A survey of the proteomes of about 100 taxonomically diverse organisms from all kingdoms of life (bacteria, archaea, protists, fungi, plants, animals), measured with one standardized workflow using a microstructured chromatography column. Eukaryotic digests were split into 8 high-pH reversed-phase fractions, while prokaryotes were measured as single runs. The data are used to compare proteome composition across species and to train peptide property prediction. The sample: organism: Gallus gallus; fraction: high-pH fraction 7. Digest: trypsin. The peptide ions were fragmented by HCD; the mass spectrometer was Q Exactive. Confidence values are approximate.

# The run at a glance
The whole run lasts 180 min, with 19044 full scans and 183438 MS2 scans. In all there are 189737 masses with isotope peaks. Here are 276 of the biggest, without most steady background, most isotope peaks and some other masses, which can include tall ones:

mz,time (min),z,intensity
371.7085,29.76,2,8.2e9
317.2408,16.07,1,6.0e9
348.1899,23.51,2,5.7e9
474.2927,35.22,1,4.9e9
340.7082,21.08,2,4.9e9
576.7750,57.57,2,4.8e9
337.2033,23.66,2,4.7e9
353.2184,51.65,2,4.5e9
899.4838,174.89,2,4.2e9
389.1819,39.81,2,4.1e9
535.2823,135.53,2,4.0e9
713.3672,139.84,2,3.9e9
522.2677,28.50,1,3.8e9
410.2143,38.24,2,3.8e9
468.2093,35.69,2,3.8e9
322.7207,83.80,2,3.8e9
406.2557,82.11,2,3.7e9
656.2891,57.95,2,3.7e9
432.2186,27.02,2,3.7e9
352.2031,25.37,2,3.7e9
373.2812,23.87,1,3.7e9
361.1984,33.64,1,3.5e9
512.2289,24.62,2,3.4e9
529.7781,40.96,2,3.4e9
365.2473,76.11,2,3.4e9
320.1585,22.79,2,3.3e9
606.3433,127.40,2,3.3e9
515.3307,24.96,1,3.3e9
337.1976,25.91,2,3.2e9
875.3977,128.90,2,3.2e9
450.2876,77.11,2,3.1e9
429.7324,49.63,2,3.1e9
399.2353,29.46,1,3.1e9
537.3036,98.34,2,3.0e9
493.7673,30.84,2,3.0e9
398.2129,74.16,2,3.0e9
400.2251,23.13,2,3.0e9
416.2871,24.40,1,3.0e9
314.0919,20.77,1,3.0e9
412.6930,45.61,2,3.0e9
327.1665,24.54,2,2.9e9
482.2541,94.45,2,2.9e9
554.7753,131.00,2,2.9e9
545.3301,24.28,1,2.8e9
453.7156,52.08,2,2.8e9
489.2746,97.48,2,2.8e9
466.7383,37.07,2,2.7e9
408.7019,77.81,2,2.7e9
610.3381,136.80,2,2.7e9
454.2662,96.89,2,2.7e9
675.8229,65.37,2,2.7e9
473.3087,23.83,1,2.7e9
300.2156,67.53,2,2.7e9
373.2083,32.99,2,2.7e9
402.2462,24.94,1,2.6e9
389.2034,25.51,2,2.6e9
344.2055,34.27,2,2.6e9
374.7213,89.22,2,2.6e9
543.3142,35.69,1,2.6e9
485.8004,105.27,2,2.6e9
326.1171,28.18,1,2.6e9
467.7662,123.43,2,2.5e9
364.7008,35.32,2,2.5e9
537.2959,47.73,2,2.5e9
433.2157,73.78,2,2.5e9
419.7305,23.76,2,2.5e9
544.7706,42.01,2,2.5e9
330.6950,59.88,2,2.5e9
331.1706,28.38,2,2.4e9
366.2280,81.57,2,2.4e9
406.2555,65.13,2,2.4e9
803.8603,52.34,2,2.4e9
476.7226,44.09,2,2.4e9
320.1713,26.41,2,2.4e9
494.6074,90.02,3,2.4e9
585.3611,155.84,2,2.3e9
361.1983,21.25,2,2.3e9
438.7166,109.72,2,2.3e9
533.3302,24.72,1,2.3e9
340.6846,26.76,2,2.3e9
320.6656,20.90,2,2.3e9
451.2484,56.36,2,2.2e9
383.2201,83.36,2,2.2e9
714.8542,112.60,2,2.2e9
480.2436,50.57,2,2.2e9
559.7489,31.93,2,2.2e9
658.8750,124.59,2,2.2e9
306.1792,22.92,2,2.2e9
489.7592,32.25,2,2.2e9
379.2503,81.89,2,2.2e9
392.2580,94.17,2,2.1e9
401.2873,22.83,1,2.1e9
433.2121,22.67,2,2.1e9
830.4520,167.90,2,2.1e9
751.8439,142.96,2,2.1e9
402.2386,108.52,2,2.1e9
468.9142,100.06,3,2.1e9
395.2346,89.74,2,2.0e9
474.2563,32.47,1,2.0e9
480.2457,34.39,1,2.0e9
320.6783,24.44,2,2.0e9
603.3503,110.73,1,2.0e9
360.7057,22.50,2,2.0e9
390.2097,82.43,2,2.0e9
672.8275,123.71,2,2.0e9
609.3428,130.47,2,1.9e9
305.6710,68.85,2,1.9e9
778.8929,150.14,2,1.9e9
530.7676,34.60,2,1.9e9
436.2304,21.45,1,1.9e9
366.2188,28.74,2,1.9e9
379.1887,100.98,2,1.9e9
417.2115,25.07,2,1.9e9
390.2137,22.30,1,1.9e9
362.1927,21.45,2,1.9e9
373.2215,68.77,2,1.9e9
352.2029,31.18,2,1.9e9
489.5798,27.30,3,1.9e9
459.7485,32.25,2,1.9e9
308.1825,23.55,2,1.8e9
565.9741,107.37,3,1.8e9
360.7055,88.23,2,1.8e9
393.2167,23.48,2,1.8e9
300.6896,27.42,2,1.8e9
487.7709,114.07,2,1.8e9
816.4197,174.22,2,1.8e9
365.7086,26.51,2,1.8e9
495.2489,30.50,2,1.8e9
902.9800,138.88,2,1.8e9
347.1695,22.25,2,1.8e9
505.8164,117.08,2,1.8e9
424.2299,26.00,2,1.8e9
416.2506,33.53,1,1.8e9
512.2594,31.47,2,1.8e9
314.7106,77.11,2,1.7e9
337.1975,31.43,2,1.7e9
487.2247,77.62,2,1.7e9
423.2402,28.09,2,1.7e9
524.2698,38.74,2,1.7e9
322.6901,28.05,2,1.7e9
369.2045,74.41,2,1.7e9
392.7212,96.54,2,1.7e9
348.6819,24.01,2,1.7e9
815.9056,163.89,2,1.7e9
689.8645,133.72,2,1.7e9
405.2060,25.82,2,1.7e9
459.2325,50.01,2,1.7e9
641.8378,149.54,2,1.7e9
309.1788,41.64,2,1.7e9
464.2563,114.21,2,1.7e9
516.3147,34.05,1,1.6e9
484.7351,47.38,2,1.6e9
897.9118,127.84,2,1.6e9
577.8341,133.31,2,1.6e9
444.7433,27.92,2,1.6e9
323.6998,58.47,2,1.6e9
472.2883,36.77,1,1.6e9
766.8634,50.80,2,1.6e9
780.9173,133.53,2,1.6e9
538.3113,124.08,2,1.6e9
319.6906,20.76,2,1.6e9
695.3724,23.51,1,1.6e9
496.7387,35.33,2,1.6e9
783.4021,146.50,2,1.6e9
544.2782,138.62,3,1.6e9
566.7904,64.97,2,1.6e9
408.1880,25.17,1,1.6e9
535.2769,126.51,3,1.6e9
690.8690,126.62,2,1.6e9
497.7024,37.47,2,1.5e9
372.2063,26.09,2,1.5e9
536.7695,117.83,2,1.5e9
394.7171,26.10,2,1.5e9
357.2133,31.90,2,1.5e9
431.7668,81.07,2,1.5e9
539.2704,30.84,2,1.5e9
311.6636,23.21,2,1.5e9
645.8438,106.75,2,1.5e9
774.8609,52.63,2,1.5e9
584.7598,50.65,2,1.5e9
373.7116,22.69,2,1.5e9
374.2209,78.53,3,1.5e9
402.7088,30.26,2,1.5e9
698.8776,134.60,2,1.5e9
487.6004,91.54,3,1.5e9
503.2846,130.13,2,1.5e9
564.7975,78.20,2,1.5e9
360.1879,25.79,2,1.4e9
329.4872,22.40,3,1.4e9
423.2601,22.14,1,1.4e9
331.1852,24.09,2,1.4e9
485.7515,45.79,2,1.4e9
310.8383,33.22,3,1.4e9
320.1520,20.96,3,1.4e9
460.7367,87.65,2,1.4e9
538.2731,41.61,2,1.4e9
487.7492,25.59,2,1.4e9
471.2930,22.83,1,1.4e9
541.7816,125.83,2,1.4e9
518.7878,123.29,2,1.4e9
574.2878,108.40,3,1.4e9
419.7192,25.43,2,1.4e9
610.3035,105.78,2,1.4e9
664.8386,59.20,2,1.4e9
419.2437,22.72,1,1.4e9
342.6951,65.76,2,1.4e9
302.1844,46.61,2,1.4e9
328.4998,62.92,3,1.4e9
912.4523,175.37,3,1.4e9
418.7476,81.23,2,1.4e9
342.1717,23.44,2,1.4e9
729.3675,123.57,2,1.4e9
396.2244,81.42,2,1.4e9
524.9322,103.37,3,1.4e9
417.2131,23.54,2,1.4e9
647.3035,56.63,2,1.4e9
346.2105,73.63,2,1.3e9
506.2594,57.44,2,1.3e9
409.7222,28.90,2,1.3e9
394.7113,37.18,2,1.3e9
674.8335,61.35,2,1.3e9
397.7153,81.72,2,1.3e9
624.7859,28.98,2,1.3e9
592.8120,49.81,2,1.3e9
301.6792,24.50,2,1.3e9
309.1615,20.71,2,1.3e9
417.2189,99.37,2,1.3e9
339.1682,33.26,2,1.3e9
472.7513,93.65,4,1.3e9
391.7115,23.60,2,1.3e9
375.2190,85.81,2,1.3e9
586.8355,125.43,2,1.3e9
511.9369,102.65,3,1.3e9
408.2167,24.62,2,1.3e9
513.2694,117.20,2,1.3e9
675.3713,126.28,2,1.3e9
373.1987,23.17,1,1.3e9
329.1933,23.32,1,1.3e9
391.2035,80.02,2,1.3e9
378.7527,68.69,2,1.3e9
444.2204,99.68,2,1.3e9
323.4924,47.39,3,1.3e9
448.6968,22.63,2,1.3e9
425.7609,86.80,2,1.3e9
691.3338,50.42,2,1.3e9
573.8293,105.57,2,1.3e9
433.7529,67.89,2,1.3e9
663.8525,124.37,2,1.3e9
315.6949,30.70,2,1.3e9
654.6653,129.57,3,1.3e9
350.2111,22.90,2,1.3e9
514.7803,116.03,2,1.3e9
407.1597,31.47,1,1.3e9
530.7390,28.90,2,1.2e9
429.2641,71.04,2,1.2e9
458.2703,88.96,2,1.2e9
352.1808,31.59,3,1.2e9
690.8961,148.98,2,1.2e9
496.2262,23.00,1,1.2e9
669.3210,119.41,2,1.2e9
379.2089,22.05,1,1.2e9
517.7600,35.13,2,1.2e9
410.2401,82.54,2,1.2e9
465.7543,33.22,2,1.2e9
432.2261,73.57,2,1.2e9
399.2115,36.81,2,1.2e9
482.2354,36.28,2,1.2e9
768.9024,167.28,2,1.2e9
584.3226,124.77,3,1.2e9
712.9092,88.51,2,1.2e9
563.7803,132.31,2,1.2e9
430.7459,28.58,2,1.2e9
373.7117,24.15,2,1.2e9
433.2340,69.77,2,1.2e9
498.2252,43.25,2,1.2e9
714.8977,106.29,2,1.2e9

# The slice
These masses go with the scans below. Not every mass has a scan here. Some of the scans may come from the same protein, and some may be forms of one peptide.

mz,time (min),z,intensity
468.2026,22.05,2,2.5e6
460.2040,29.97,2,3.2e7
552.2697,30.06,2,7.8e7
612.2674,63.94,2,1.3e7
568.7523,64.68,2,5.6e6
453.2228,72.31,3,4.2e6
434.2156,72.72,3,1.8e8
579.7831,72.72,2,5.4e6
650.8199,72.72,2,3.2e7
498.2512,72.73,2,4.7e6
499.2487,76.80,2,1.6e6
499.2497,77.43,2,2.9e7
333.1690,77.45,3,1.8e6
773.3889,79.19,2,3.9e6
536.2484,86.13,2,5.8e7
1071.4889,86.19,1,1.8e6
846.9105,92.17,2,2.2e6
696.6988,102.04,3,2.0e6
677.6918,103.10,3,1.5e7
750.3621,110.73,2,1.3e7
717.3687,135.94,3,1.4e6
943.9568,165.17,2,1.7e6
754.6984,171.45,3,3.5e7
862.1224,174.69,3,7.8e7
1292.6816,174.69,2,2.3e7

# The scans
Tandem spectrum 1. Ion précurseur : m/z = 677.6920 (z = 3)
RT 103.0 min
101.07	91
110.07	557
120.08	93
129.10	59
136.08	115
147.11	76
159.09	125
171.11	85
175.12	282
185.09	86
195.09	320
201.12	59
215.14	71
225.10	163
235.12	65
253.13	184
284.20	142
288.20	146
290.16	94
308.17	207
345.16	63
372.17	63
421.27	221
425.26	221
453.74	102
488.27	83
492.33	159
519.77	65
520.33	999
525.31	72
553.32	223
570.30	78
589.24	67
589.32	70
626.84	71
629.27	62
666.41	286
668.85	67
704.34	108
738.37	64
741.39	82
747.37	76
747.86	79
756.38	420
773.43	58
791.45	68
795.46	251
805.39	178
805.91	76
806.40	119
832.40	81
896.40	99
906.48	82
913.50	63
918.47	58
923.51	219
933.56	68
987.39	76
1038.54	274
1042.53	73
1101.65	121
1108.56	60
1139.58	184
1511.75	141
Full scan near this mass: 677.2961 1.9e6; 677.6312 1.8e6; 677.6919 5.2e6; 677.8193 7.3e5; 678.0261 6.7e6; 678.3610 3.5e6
Candidate: HGLLVPSSTTDQELQHIR
ID confidence: 0.99
Peak identities:
101.07 → immonium Q
110.07 → immonium H
171.11 → int. GL
175.12 → y1
185.09 → int. PS
195.09 → b2
284.20 → int. GLL
288.20 → y2
290.16 → b3-H2O
308.17 → b3
425.26 → y3
453.74 → y7-NH3^2
488.27 → b10-H2O^2
492.33 → a5
519.77 → y8^2
520.33 → b5
553.32 → y4
570.30 → y9^2
589.24 → int. PSSTTD
666.41 → y5
747.37 → y13-H2O^2
747.86 → y13-NH3^2
756.38 → y13^2
773.43 → b8-H2O
791.45 → b8
795.46 → y6
805.91 → y14^2
906.48 → y7-NH3
923.51 → y7
1038.54 → y8
1108.56 → b11
1139.58 → y9
1511.75 → y13

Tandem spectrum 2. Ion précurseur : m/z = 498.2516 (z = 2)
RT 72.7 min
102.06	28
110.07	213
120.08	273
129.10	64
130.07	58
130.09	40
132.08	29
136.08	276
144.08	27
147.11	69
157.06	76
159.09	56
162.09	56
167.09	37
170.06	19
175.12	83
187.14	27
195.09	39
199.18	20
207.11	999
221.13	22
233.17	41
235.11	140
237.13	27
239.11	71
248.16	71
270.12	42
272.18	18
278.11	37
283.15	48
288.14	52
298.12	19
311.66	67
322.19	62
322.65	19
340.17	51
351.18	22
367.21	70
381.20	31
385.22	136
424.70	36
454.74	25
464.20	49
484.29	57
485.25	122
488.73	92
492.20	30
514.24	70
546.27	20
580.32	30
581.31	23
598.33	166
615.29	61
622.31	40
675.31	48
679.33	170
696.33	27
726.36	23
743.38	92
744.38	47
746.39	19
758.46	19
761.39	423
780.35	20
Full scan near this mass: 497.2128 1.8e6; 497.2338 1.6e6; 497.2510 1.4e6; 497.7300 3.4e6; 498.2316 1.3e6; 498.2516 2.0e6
Candidate: SFYNVHTK
ID confidence: 0.99
Peak identities:
110.07 → immonium H
120.08 → immonium F
129.10 → y1-H2O
130.09 → y1-NH3
136.08 → immonium Y
147.11 → y1
207.11 → a2
235.11 → b2
237.13 → int. VH
239.11 → int. HT
248.16 → y2
278.11 → int. YN
351.18 → int. NVH
367.21 → y3-H2O
381.20 → y6^2
385.22 → y3
454.74 → y7^2
484.29 → y4
514.24 → int. YNVH
580.32 → y5-H2O
581.31 → y5-NH3
598.33 → y5
743.38 → y6-H2O
744.38 → y6-NH3
761.39 → y6

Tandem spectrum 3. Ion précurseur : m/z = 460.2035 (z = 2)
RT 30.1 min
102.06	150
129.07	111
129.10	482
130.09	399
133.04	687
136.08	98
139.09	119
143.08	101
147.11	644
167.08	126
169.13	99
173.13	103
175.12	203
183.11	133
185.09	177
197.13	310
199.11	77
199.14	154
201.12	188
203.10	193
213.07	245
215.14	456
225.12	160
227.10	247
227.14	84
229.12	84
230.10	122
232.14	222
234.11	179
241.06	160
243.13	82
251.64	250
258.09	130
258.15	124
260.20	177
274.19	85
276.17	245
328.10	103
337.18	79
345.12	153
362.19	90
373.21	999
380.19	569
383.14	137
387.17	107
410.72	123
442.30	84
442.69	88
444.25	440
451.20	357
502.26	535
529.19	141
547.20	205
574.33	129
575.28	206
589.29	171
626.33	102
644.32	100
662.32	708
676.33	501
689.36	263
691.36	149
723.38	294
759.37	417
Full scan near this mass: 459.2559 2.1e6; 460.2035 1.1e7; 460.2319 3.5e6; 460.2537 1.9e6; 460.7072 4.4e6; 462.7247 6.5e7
Candidate: C[Carbamidomethyl]PSMAPEK
ID confidence: 0.99
Peak identities:
102.06 → immonium E
129.10 → y1-H2O
130.09 → y1-NH3
133.04 → a1
147.11 → y1
167.08 → int. PS-H2O
185.09 → int. PS
199.11 → int. PE-CO
227.10 → int. PE
230.10 → a2
258.09 → b2
258.15 → y2-H2O
345.12 → b3
373.21 → y3
380.19 → y7^2
387.17 → int. PSMA
444.25 → y4
451.20 → p-H2O^2
529.19 → b5-H2O
547.20 → b5
575.28 → y5
662.32 → y6
759.37 → y7

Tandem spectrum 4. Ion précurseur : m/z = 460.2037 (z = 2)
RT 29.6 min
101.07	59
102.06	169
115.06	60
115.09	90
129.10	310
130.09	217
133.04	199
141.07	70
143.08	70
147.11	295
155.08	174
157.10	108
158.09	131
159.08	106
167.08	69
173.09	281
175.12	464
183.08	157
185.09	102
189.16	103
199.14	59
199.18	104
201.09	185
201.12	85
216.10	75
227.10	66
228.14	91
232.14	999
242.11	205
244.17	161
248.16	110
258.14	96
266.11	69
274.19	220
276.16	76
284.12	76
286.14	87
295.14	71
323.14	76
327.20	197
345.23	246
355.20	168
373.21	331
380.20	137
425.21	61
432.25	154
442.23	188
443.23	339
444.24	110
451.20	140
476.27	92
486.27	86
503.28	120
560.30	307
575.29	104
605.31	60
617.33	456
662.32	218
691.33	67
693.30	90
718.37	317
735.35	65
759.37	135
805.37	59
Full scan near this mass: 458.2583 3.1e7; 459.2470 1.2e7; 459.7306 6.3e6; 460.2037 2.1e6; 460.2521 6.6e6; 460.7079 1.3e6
Same precursor as scan 3. Recurring here: that scan's y1, y3, y4, y5, y6 and y7.
Candidate: C[Carbamidomethyl]PSMAPEK
ID confidence: 0.99
Peak identities:
102.06 → immonium E
129.10 → y1-H2O
130.09 → y1-NH3
133.04 → a1
147.11 → y1
258.14 → y2-H2O
276.16 → y2
355.20 → y3-H2O
373.21 → y3
444.24 → y4
451.20 → p-H2O^2
575.29 → y5
662.32 → y6
759.37 → y7

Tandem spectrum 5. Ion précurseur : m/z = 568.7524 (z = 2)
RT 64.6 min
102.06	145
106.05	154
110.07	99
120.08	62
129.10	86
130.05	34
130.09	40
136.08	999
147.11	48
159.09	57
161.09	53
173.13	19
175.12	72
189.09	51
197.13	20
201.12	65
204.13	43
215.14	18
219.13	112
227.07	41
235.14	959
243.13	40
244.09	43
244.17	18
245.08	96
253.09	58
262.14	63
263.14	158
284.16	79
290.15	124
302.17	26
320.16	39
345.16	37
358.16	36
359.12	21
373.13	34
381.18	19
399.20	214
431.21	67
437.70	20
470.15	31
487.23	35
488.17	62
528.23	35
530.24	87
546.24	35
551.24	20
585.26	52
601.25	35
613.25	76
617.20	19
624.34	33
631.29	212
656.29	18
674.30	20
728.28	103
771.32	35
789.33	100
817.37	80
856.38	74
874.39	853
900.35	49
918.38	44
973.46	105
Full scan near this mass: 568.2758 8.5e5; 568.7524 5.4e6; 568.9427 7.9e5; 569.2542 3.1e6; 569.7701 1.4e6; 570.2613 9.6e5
Candidate: TSIEDQDELS
ID confidence: 0.90
Peak identities:
102.06 → immonium E
106.05 → y1
161.09 → a2
189.09 → b2
201.12 → y2-H2O
219.13 → y2
284.16 → b3-H2O
302.17 → b3
431.21 → b4
528.23 → b5-H2O
546.24 → b5
656.29 → b6-H2O
674.30 → b6
771.32 → b7-H2O
789.33 → b7
900.35 → b8-H2O
918.38 → b8

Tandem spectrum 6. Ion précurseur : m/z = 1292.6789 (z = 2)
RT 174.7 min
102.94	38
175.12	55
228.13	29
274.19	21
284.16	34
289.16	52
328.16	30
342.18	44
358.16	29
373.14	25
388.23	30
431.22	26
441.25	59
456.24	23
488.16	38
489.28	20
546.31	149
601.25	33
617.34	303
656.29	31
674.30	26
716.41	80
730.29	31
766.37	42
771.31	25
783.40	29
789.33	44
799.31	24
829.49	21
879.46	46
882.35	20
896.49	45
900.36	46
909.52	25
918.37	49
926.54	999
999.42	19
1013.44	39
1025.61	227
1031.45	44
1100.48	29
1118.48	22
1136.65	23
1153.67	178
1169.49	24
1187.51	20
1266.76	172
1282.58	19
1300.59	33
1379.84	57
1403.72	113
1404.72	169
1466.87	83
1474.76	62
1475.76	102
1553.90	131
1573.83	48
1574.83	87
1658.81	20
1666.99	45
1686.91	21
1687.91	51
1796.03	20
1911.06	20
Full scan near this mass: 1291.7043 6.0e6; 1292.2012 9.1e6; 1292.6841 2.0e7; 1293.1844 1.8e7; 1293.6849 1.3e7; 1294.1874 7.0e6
Relative to scan 5, the neutral mass is about 1447.85 Da heavier. The peaks in common include that scan's b4, b6, b7 and b8. Shifted by that mass: scan 5's y1 to 1553.90 (y15 here), y2 to 1666.99 (y16 here).
Candidate: TSIEDQDELSSLLQVPLVAGTVNR
ID confidence: 0.99
Peak identities:
175.12 → y1
228.13 → int. QV
284.16 → b3-H2O
289.16 → y2
358.16 → int. IED
373.14 → int. EDQ
388.23 → y3
431.22 → b4
488.16 → int. EDQD
489.28 → y4
546.31 → y5
617.34 → y6
656.29 → b6-H2O
674.30 → b6
716.41 → y7
789.33 → b7
829.49 → y8
900.36 → b8-H2O
909.52 → y9-NH3
918.37 → b8
926.54 → y9
1013.44 → b9-H2O
1025.61 → y10
1031.45 → b9
1100.48 → b10-H2O
1118.48 → b10
1136.65 → y11-NH3
1153.67 → y11
1187.51 → b11-H2O
1266.76 → y12
1300.59 → b12-H2O
1379.84 → y13
1466.87 → y14
1553.90 → y15
1658.81 → b15
1666.99 → y16
1796.03 → y17
1911.06 → y18

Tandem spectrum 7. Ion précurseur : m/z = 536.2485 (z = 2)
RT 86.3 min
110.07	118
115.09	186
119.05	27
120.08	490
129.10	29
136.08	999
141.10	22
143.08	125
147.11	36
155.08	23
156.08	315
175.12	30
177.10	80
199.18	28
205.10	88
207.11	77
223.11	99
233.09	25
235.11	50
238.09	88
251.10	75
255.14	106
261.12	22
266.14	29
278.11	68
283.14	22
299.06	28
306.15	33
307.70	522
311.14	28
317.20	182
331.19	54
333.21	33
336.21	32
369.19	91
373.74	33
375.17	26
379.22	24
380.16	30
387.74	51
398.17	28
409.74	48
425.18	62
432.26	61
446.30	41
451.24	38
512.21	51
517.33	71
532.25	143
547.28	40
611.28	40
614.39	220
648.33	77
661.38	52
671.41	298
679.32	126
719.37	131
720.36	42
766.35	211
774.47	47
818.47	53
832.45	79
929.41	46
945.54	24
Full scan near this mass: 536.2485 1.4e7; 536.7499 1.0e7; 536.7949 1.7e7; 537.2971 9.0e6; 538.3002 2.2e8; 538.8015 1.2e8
Candidate: AAYSFYNVH
ID confidence: 0.99
Peak identities:
110.07 → immonium H
115.09 → a2
120.08 → immonium F
136.08 → immonium Y
143.08 → b2
156.08 → y1
207.11 → int. AY-CO
223.11 → int. YS-CO
233.09 → int. YS-H2O
235.11 → int. AY
251.10 → int. YS
255.14 → y2
278.11 → int. YN
283.14 → int. FY-CO
306.15 → b3
311.14 → int. FY
369.19 → y3
375.17 → b4-H2O
380.16 → int. YSF-H2O
398.17 → int. YSF
425.18 → int. FYN
512.21 → int. SFYN
532.25 → y4
679.32 → y5
766.35 → y6
929.41 → y7

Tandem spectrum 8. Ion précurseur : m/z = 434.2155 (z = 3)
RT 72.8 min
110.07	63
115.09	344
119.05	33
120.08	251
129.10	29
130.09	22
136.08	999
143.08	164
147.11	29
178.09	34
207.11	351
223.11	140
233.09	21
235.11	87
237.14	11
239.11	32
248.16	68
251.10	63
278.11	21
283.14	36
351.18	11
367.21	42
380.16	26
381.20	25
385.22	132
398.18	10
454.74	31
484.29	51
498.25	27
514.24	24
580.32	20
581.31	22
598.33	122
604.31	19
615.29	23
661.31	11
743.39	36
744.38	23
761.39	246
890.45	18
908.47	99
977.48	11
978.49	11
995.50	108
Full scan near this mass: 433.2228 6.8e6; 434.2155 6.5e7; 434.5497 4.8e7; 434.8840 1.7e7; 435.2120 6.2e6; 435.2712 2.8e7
Against scan 7, this peptide measures about 229.14 Da heavier. Shared peaks include scan 7's b2. Shifted by that mass: scan 7's y1 to 385.22 (y3 here), y2 to 484.29 (y4 here), y3 to 598.33 (y5 here), y4 to 761.39 (y6 here), y5 to 908.47 (y7 here).
Candidate: AAYSFYNVHTK
ID confidence: 0.99
Peak identities:
110.07 → immonium H
115.09 → a2
120.08 → immonium F
129.10 → y1-H2O
130.09 → y1-NH3
136.08 → immonium Y
143.08 → b2
147.11 → y1
207.11 → int. AY-CO
223.11 → int. YS-CO
233.09 → int. YS-H2O
235.11 → int. AY
237.14 → int. VH
239.11 → int. HT
248.16 → y2
251.10 → int. YS
278.11 → int. YN
351.18 → int. NVH
367.21 → y3-H2O
381.20 → y6^2
385.22 → y3
454.74 → y7^2
484.29 → y4
498.25 → y8^2
514.24 → int. YNVH
580.32 → y5-H2O
581.31 → y5-NH3
598.33 → y5
743.39 → y6-H2O
761.39 → y6
890.45 → y7-H2O
908.47 → y7
977.48 → y8-H2O
978.49 → y8-H2O M+1
995.50 → y8

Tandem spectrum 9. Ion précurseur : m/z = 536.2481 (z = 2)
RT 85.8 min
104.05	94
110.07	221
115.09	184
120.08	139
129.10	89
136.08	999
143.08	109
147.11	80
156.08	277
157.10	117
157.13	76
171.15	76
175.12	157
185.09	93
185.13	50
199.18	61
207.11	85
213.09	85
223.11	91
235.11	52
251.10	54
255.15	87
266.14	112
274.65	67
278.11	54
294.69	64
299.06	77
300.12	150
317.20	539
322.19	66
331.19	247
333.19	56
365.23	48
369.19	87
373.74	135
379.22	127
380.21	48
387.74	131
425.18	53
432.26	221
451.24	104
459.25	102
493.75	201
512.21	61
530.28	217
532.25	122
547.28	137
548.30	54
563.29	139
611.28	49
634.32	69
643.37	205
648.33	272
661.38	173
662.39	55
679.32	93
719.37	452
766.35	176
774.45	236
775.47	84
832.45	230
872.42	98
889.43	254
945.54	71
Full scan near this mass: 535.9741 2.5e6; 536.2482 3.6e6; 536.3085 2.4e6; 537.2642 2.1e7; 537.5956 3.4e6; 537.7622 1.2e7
The same precursor as scan 7. Shared peaks include scan 7's b2, y1, y2, y3, y4, y5 and y6.
Candidate: AAYSFYNVH
ID confidence: 0.98
Peak identities:
110.07 → immonium H
115.09 → a2
120.08 → immonium F
136.08 → immonium Y
143.08 → b2
156.08 → y1
255.15 → y2
369.19 → y3
425.18 → int. FYN
512.21 → int. SFYN
532.25 → y4
679.32 → y5
766.35 → y6

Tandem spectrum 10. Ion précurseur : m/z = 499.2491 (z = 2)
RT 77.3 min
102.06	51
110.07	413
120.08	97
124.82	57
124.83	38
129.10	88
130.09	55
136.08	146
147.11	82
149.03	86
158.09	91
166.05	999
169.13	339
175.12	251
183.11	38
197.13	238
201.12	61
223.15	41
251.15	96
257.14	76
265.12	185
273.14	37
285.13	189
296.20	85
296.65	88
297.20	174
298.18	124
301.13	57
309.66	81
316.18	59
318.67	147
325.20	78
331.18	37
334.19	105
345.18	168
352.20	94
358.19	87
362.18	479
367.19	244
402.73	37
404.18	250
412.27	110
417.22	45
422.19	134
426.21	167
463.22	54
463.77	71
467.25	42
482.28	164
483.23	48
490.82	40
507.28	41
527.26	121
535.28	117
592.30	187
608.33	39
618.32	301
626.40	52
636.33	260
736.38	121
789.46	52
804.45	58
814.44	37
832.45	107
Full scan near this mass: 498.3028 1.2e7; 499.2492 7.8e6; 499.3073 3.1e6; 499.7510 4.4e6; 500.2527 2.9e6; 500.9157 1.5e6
Candidate: HFHLTPVM[Oxidation]
ID confidence: 0.99
Peak identities:
102.06 → y1-CH4SO
110.07 → immonium H
120.08 → immonium F
166.05 → y1
169.13 → int. PV-CO
197.13 → int. PV
201.12 → y2-CH4SO
223.15 → int. HL-CO
251.15 → int. HL
257.14 → a2
265.12 → y2
285.13 → b2
298.18 → y3-CH4SO
309.66 → b5-H2O^2
318.67 → b5^2
334.19 → int. HLT-H2O
352.20 → int. HLT
358.19 → b6-H2O^2
362.18 → y3
367.19 → b6^2
404.18 → b3-H2O
422.19 → b3
463.22 → y4
467.25 → p-CH4SO^2
507.28 → a4
535.28 → b4
608.33 → a5
618.32 → b5-H2O
636.33 → b5
804.45 → a7
814.44 → b7-H2O
832.45 → b7

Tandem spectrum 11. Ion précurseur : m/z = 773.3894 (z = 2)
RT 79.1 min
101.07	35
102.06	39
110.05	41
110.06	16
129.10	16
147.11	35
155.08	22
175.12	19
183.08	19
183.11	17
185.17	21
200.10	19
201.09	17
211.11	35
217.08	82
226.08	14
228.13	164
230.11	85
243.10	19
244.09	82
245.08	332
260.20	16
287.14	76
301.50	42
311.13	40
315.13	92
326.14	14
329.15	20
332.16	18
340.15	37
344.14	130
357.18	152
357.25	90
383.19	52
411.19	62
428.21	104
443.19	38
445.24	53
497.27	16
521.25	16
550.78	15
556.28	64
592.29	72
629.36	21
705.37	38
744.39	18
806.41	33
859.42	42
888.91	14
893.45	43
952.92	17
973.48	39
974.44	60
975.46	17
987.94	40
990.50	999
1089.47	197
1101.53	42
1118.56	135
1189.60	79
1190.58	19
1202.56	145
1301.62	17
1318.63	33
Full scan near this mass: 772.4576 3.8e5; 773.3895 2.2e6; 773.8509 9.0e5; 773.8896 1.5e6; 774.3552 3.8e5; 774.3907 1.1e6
Candidate: LNEAQPSTIATNMR
ID confidence: 0.99
Peak identities:
101.07 → immonium Q
102.06 → immonium E
175.12 → y1
183.08 → int. EA-H2O
200.10 → int. AQ
201.09 → int. EA
211.11 → b2-NH3
226.08 → int. NE-H2O
228.13 → b2
244.09 → int. NE
287.14 → int. ATN
311.13 → int. EAQ-H2O
315.13 → int. NEA
329.15 → int. EAQ
340.15 → b3-NH3
357.18 → b3
411.19 → b4-NH3
428.21 → b4
443.19 → int. NEAQ
521.25 → y4
550.78 → y10-H2O^2
556.28 → b5
592.29 → y5
705.37 → y6
806.41 → y7
893.45 → y8
973.48 → y9-NH3
990.50 → y9
1101.53 → y10-NH3
1118.56 → y10
1189.60 → y11
1301.62 → y12-NH3
1318.63 → y12

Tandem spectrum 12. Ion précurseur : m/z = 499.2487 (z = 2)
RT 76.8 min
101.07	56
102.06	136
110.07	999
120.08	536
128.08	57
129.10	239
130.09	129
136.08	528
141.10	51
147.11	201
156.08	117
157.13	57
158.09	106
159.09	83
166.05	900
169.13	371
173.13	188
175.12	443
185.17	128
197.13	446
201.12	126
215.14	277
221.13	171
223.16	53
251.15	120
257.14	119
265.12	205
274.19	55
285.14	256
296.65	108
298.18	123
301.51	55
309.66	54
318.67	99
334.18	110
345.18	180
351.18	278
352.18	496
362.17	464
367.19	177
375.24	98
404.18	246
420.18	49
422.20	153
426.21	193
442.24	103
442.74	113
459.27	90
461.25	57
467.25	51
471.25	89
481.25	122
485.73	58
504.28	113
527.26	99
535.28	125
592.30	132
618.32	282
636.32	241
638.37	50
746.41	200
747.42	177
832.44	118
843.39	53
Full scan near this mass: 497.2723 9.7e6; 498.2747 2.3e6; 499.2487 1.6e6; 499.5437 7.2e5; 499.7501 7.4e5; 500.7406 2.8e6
The same precursor as scan 10. Shared peaks include that scan's b4, b5, b5^2, b6^2, b7, y1, y2 and y3.
Candidate: HFHLTPVM[Oxidation]
ID confidence: 0.99
Peak identities:
102.06 → y1-CH4SO
110.07 → immonium H
120.08 → immonium F
166.05 → y1
169.13 → int. PV-CO
197.13 → int. PV
201.12 → y2-CH4SO
215.14 → int. LT
223.16 → int. HL-CO
251.15 → int. HL
257.14 → a2
265.12 → y2
285.14 → b2
298.18 → y3-CH4SO
309.66 → b5-H2O^2
318.67 → b5^2
362.17 → y3
367.19 → b6^2
404.18 → b3-H2O
422.20 → b3
467.25 → p-CH4SO^2
535.28 → b4
618.32 → b5-H2O
636.32 → b5
832.44 → b7

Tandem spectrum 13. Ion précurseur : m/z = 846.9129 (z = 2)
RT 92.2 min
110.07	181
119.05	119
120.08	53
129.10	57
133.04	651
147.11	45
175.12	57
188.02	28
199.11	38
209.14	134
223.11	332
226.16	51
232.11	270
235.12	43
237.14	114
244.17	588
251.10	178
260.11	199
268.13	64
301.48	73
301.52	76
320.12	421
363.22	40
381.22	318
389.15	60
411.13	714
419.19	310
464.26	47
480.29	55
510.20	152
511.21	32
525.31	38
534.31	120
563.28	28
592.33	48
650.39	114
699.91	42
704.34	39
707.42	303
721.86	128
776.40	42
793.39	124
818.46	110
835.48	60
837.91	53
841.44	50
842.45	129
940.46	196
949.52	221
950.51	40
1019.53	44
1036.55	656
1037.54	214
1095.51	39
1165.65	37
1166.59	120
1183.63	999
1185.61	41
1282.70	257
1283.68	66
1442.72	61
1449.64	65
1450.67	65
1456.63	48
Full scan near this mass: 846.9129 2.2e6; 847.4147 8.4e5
Candidate: SYC[Carbamidomethyl]VFSNQGGIVHPK
ID confidence: 0.75
Also possible: SYC[Carbamidomethyl]VFSNQGGLVHPK (prob. 0.25)
These differ only by I and L, which have the same mass.
Peak identities (best match):
110.07 → immonium H
120.08 → immonium F
129.10 → y1-H2O
133.04 → immonium C(cam)
147.11 → y1
209.14 → int. VH-CO
223.11 → a2
226.16 → y2-H2O
232.11 → int. C[Carbamidomethyl]V-CO
235.12 → int. HP
237.14 → int. VH
244.17 → y2
251.10 → b2
260.11 → int. C[Carbamidomethyl]V
363.22 → y3-H2O
381.22 → y3
411.13 → b3
480.29 → y4
510.20 → b4
650.39 → y6
707.42 → y7
721.86 → y13^2
818.46 → y8-NH3
835.48 → y8
837.91 → p-H2O^2
949.52 → y9
1019.53 → y10-NH3
1036.55 → y10
1166.59 → y11-NH3
1183.63 → y11
1282.70 → y12
1442.72 → y13

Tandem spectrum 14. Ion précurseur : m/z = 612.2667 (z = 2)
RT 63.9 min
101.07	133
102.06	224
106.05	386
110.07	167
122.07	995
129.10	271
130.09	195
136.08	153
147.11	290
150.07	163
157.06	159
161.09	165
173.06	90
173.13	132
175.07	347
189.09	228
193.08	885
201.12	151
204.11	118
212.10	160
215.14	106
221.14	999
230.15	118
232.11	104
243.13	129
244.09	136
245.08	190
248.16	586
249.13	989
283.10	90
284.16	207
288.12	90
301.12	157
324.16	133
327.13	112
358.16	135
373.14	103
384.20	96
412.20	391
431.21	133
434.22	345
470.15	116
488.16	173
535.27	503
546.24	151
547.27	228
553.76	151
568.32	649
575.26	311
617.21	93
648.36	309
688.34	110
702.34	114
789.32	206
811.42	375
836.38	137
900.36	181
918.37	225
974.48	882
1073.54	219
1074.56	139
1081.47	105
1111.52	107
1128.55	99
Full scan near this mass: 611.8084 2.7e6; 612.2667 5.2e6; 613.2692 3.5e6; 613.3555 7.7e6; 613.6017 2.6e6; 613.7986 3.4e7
Against scan 5, the neutral mass is about 87.03 Da heavier. Shared peaks include scan 5's b2, b4, b5, b7, b8 and y1.
Candidate: TSIEDQDELSS
ID confidence: 0.99
Peak identities:
101.07 → immonium Q
102.06 → immonium E
106.05 → y1
161.09 → a2
175.07 → y2-H2O
189.09 → b2
193.08 → y2
284.16 → b3-H2O
431.21 → b4
546.24 → b5
789.32 → b7
900.36 → b8-H2O
918.37 → b8

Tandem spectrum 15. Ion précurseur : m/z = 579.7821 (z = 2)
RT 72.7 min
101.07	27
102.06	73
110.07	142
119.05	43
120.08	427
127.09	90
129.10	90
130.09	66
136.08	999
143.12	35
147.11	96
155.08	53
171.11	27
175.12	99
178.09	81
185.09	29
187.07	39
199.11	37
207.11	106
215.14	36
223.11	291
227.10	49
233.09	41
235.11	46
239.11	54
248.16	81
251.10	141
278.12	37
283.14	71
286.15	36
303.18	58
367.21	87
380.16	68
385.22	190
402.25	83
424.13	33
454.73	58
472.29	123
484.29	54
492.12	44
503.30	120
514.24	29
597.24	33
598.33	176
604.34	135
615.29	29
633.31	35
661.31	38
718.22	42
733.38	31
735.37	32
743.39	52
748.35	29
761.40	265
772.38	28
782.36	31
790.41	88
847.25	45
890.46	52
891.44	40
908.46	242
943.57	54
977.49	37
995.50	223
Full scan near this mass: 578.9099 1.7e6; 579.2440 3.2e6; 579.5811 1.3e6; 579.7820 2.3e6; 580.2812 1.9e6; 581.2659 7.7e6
Relative to scan 8, the neutral mass is about 142.08 Da lighter. The two peak together, so the shorter may have broken off the longer in the ion source. The peaks in common include scan 8's y2, y3, y4, y5, y6, y7, y7^2 and y8.
Candidate: YSFYNVHTK
ID confidence: 0.99
Peak identities:
110.07 → immonium H
120.08 → immonium F
129.10 → y1-H2O
130.09 → y1-NH3
136.08 → immonium Y
147.11 → y1
207.11 → int. SF-CO
223.11 → a2
233.09 → b2-H2O
235.11 → int. SF
239.11 → int. HT
248.16 → y2
251.10 → b2
278.12 → int. YN
367.21 → y3-H2O
380.16 → b3-H2O
385.22 → y3
454.73 → y7^2
484.29 → y4
514.24 → int. YNVH
598.33 → y5
743.39 → y6-H2O
761.40 → y6
890.46 → y7-H2O
891.44 → y7-NH3
908.46 → y7
977.49 → y8-H2O
995.50 → y8

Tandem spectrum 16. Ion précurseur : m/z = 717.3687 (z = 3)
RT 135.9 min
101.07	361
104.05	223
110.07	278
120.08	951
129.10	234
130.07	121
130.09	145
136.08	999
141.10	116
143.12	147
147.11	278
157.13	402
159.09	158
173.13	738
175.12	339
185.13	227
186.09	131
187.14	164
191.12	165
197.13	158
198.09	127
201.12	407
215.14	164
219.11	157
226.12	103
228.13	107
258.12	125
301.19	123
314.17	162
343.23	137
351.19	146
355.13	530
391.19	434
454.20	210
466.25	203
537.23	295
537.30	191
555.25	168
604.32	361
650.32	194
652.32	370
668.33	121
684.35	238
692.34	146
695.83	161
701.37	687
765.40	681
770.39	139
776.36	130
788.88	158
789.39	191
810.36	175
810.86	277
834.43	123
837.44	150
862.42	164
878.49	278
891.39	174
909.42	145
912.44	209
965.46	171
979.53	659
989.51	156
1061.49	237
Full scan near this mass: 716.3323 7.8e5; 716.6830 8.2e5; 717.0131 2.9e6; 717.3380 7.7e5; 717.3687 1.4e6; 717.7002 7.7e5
Candidate: AIELFSVGQGPAK[Carbamidomethyl]TMEEASK
ID confidence: 0.25
Peak identities:
101.07 → immonium Q
104.05 → immonium M
120.08 → immonium F
129.10 → y1-H2O
130.09 → y1-NH3
147.11 → y1
157.13 → a2
185.13 → b2
314.17 → b3
695.83 → y13^2
788.88 → y15^2
789.39 → y15^2 M+1
862.42 → y16^2

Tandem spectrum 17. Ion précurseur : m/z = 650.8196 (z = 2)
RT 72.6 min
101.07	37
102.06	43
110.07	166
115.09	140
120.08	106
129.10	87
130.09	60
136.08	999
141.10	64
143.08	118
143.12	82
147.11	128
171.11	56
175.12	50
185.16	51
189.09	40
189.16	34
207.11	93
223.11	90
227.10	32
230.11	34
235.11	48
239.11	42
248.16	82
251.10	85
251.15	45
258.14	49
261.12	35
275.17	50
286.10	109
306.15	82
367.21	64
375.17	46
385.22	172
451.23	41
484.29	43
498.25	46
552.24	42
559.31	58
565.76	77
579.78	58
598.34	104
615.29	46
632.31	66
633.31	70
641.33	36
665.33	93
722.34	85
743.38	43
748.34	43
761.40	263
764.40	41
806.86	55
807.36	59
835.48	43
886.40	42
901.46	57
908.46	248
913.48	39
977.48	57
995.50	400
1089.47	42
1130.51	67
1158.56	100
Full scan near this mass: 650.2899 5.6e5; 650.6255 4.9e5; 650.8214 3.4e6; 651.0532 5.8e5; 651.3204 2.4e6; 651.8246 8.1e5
Same neutral mass as scan 8, in a different charge state and at about the same time. The peaks in common include that scan's y2, y3, y4, y5, y6, y7, y8 and y8^2.
Candidate: AAYSFYNVHTK
ID confidence: 0.99
Peak identities:
110.07 → immonium H
115.09 → a2
120.08 → immonium F
129.10 → y1-H2O
130.09 → y1-NH3
136.08 → immonium Y
143.08 → b2
147.11 → y1
207.11 → int. AY-CO
223.11 → int. YS-CO
235.11 → int. AY
239.11 → int. HT
248.16 → y2
251.10 → int. YS
306.15 → b3
367.21 → y3-H2O
375.17 → b4-H2O
385.22 → y3
484.29 → y4
498.25 → y8^2
579.78 → y9^2
598.34 → y5
743.38 → y6-H2O
761.40 → y6
908.46 → y7
977.48 → y8-H2O
995.50 → y8
1158.56 → y9

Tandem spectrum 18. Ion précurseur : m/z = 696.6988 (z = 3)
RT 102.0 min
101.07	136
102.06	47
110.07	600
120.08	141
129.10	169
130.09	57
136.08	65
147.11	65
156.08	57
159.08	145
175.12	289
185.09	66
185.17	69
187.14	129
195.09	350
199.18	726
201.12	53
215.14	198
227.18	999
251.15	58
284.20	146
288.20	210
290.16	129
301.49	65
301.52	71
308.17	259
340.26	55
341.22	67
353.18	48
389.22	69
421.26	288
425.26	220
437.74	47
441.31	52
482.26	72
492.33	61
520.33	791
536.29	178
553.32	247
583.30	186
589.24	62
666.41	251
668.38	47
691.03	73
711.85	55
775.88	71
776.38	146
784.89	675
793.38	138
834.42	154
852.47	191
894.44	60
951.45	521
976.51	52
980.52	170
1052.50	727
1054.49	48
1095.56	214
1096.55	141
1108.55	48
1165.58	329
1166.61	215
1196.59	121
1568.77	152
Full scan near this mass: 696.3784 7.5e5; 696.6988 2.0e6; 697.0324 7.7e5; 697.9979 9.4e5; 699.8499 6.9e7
Relative to scan 1, the neutral mass is about 57.02 Da heavier. The peaks in common include scan 1's b2, b3, b5, y1, y2, y3, y4 and y5. Shifted by that mass: scan 1's y6 to 852.47, y7 to 980.52, y8 to 1095.56, y9 to 1196.59, y13 to 1568.77.
Candidate: HGLLVPSSTTDQE[Carbamidomethyl]LQHIR
ID confidence: 0.75
Peak identities:
101.07 → immonium Q
110.07 → immonium H
175.12 → y1
185.09 → int. PS
195.09 → b2
199.18 → int. LL-CO
227.18 → int. LL
251.15 → int. HI
284.20 → int. GLL
288.20 → y2
290.16 → b3-H2O
308.17 → b3
421.26 → b4
425.26 → y3
437.74 → b9-H2O^2
482.26 → y7-NH3^2
492.33 → a5
520.33 → b5
536.29 → y4-NH3
553.32 → y4
589.24 → int. PSSTTD
666.41 → y5
691.03 → p-NH3^3
711.85 → b13^2
775.88 → y13-H2O^2
776.38 → y13-NH3^2
784.89 → y13^2
834.42 → y14^2
852.47 → y6
980.52 → y7
1095.56 → y8
1196.59 → y9
1568.77 → y13

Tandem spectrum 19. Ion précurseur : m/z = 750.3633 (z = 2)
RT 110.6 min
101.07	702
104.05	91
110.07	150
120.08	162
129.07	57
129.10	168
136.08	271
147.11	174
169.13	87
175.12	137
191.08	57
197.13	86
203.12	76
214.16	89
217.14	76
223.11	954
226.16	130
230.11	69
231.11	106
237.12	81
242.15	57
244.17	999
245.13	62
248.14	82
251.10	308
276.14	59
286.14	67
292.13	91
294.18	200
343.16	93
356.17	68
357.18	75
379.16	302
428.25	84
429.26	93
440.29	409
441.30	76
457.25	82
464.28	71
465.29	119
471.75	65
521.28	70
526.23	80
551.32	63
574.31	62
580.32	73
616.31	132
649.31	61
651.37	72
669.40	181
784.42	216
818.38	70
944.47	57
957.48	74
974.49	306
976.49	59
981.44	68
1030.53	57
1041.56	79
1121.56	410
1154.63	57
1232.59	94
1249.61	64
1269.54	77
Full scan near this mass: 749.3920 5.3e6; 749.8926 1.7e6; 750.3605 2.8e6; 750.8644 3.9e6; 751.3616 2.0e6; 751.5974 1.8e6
Candidate: SYQFW[Trp->Kynurenin]DTQPVPK
ID confidence: 0.90
Peak identities:
101.07 → immonium Q
120.08 → immonium F
129.10 → y1-H2O
136.08 → immonium Y
147.11 → y1
169.13 → int. PV-CO
197.13 → int. PV
223.11 → a2
226.16 → y2-H2O
230.11 → int. TQ
244.17 → y2
248.14 → int. QF-CO
251.10 → b2
276.14 → int. QF
292.13 → int. YQ
294.18 → int. PVP
379.16 → b3
440.29 → y4
526.23 → b4
551.32 → y5-NH3
616.31 → y10-H2O^2
669.40 → y6
784.42 → y7
957.48 → y8-NH3
974.49 → y8
1121.56 → y9
1232.59 → y10-NH3

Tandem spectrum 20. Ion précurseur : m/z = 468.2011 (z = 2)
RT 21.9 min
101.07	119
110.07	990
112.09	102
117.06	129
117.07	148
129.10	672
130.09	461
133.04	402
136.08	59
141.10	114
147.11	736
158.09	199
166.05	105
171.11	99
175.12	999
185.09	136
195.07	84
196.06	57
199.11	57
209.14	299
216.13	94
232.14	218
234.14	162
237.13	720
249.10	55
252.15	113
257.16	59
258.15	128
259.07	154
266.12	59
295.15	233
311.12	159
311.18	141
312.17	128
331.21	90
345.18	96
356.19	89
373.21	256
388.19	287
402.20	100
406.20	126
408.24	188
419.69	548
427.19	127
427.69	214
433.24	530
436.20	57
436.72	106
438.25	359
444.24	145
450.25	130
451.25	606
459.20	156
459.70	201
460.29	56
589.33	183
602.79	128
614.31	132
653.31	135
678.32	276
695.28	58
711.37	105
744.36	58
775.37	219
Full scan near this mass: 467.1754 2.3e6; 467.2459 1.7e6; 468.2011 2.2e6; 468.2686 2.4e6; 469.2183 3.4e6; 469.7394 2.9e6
Relative to scan 4, this peptide measures about 15.99 Da heavier. The peaks in common include scan 4's y1, y3 and y4. Moved by the same mass: that scan's y6 to 678.32, y7 to 775.37.
Candidate: C[Carbamidomethyl]PSM[Oxidation]APEK
ID confidence: 0.99
Peak identities:
129.10 → y1-H2O
130.09 → y1-NH3
133.04 → a1
147.11 → y1
258.15 → y2-H2O
356.19 → y7-CH4SO^2
373.21 → y3
388.19 → y7^2
436.20 → p-CH4SO^2
444.24 → y4
459.20 → p-H2O^2
614.31 → y6-CH4SO
678.32 → y6
711.37 → y7-CH4SO
775.37 → y7

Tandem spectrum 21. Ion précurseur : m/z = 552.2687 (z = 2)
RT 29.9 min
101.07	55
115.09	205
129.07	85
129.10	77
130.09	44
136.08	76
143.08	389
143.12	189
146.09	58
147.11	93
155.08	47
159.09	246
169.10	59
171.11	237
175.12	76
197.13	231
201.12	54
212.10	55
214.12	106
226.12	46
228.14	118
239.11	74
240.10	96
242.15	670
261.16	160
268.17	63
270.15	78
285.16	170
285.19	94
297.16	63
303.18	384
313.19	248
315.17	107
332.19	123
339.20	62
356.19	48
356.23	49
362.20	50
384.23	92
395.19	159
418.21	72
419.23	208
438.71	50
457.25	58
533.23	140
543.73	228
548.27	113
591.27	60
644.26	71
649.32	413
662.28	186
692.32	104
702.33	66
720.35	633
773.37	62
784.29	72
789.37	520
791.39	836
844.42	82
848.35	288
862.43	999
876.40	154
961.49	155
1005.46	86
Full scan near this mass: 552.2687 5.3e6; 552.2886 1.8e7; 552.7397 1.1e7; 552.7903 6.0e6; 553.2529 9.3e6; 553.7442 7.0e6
Candidate: GGLSPTNDSGAK
ID confidence: 0.90
Peak identities:
129.10 → y1-H2O
130.09 → y1-NH3
147.11 → y1
201.12 → y2-NH3
228.14 → b3
297.16 → b4-H2O
315.17 → b4
362.20 → y4
395.19 → y8^2
438.71 → y9^2
591.27 → y6
692.32 → y7
789.37 → y8
876.40 → y9

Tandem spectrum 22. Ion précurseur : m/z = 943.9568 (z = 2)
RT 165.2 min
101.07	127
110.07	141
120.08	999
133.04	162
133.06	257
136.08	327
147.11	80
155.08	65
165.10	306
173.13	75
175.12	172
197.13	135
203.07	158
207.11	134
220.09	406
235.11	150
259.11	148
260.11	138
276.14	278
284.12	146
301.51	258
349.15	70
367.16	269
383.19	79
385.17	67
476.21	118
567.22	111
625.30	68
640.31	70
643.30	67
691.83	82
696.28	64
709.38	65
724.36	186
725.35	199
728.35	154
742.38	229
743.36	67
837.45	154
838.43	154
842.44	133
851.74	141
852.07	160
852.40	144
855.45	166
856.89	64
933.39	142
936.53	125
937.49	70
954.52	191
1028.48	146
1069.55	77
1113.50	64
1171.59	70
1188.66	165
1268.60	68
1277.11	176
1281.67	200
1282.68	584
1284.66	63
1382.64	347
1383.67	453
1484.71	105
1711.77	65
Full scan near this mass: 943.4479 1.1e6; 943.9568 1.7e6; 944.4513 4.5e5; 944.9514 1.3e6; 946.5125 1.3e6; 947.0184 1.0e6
Candidate: QTVADQVLVGSYC[Carbamidomethyl]VFSN
ID confidence: 0.90
Peak identities:
101.07 → a1
120.08 → immonium F
133.04 → immonium C(cam)
133.06 → y1
136.08 → immonium Y
203.07 → y2-NH3
207.11 → int. FS-CO
220.09 → y2
235.11 → int. FS
260.11 → int. C[Carbamidomethyl]V
349.15 → y3-H2O
367.16 → y3
383.19 → b4-NH3
625.30 → b6-H2O
643.30 → b6
724.36 → b7-H2O
725.35 → b7-NH3
742.38 → b7
837.45 → b8-H2O
838.43 → b8-NH3
855.45 → b8
933.39 → y8
936.53 → b9-H2O
937.49 → b9-NH3
954.52 → b9

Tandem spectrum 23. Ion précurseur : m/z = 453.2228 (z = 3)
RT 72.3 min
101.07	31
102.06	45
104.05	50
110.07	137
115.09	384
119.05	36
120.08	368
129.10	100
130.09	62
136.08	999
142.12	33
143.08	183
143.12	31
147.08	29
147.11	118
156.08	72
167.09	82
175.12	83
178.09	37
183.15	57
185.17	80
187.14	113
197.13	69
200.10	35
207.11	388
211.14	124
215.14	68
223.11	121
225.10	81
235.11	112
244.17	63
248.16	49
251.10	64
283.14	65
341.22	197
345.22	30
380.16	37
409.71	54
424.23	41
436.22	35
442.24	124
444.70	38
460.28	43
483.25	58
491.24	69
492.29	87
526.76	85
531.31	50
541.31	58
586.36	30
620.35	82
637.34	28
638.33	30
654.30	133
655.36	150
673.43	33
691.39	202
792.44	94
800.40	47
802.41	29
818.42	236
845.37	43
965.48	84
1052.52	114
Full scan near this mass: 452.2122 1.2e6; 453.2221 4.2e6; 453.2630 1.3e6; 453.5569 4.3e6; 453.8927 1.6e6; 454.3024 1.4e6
Against scan 8, the neutral mass is about 57.02 Da heavier. The peaks in common include scan 8's b2, y1 and y2. Moved by the same mass, divided by the ion's charge: scan 8's y3 to 442.24, y4 to 541.31, y5 to 655.36, y6 to 818.42, y6^2 to 409.71.
Candidate: AAYSFYNVH[Carbamidomethyl]TK
ID confidence: 0.90
Peak identities:
110.07 → immonium H
115.09 → a2
120.08 → immonium F
129.10 → y1-H2O
130.09 → y1-NH3
136.08 → immonium Y
143.08 → b2
147.11 → y1
207.11 → int. AY-CO
223.11 → int. YS-CO
235.11 → int. AY
248.16 → y2
251.10 → int. YS
409.71 → y6^2
424.23 → y3-H2O
442.24 → y3
483.25 → y7^2
526.76 → y8^2
541.31 → y4
637.34 → y5-H2O
638.33 → y5-NH3
655.36 → y5
800.40 → y6-H2O
818.42 → y6
965.48 → y7
1052.52 → y8

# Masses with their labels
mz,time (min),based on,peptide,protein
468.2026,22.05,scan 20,C[Carbamidomethyl]PSM[Oxidation]APEK,NMT1
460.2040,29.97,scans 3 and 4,C[Carbamidomethyl]PSMAPEK,NMT1
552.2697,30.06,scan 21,GGLSPTNDSGAK,NMT1
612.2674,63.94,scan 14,TSIEDQDELSS,EIF6
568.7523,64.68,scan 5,TSIEDQDELS,EIF6
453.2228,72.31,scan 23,AAYSFYNVH[Carbamidomethyl]TK,NMT1
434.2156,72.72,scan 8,AAYSFYNVHTK,NMT1
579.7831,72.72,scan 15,YSFYNVHTK,NMT1
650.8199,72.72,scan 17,AAYSFYNVHTK,NMT1
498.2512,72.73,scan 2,SFYNVHTK,NMT1
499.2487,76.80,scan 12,HFHLTPVM[Oxidation],NMT1
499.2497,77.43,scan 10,HFHLTPVM[Oxidation],NMT1
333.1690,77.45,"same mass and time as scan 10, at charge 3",HFHLTPVM[Oxidation],NMT1
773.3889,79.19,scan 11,LNEAQPSTIATNMR,EIF6
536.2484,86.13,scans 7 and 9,AAYSFYNVH,NMT1 (or a close relative)
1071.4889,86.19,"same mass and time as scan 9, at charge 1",AAYSFYNVH,NMT1 (or a close relative)
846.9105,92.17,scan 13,SYC[Carbamidomethyl]VFSNQGGIVHPK (I or L uncertain),EIF6
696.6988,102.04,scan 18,HGLLVPSSTTDQE[Carbamidomethyl]LQHIR (uncertain),"EIF6, if the peptide is right"
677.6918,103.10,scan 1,HGLLVPSSTTDQELQHIR,EIF6
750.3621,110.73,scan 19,SYQFW[Trp->Kynurenin]DTQPVPK,NMT1
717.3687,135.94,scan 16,AIELFSVGQGPAK[Carbamidomethyl]TMEEASK (only a guess),"NMT1, if the peptide is right"
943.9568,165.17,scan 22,QTVADQVLVGSYC[Carbamidomethyl]VFSN,EIF6
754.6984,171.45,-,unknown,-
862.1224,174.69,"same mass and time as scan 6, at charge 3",TSIEDQDELSSLLQVPLVAGTVNR,EIF6
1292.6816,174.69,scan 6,TSIEDQDELSSLLQVPLVAGTVNR,EIF6

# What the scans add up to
- Scans 1, 5, 6, 11, 13, 14 and 22: 7 peptides of Eukaryotic translation initiation factor 6 (EIF6, A0A1D5PNG3). These scans cover residues 68-85, 140-188 and 224-237 of its 245 residues. Scan 18 may belong here too.
- Scans 2, 3, 4, 7, 8, 9, 10, 12, 15, 17, 19, 20, 21 and 23: 8 peptides of Glycylpeptide N-tetradecanoyltransferase (NMT1, A0A1L1RKT0). These scans cover residues 43-54, 115-126, 358-365, 417-427 and 482-489 of its 495 residues. 1 of the peptides could also come from a close relative. Scan 16 may belong here too.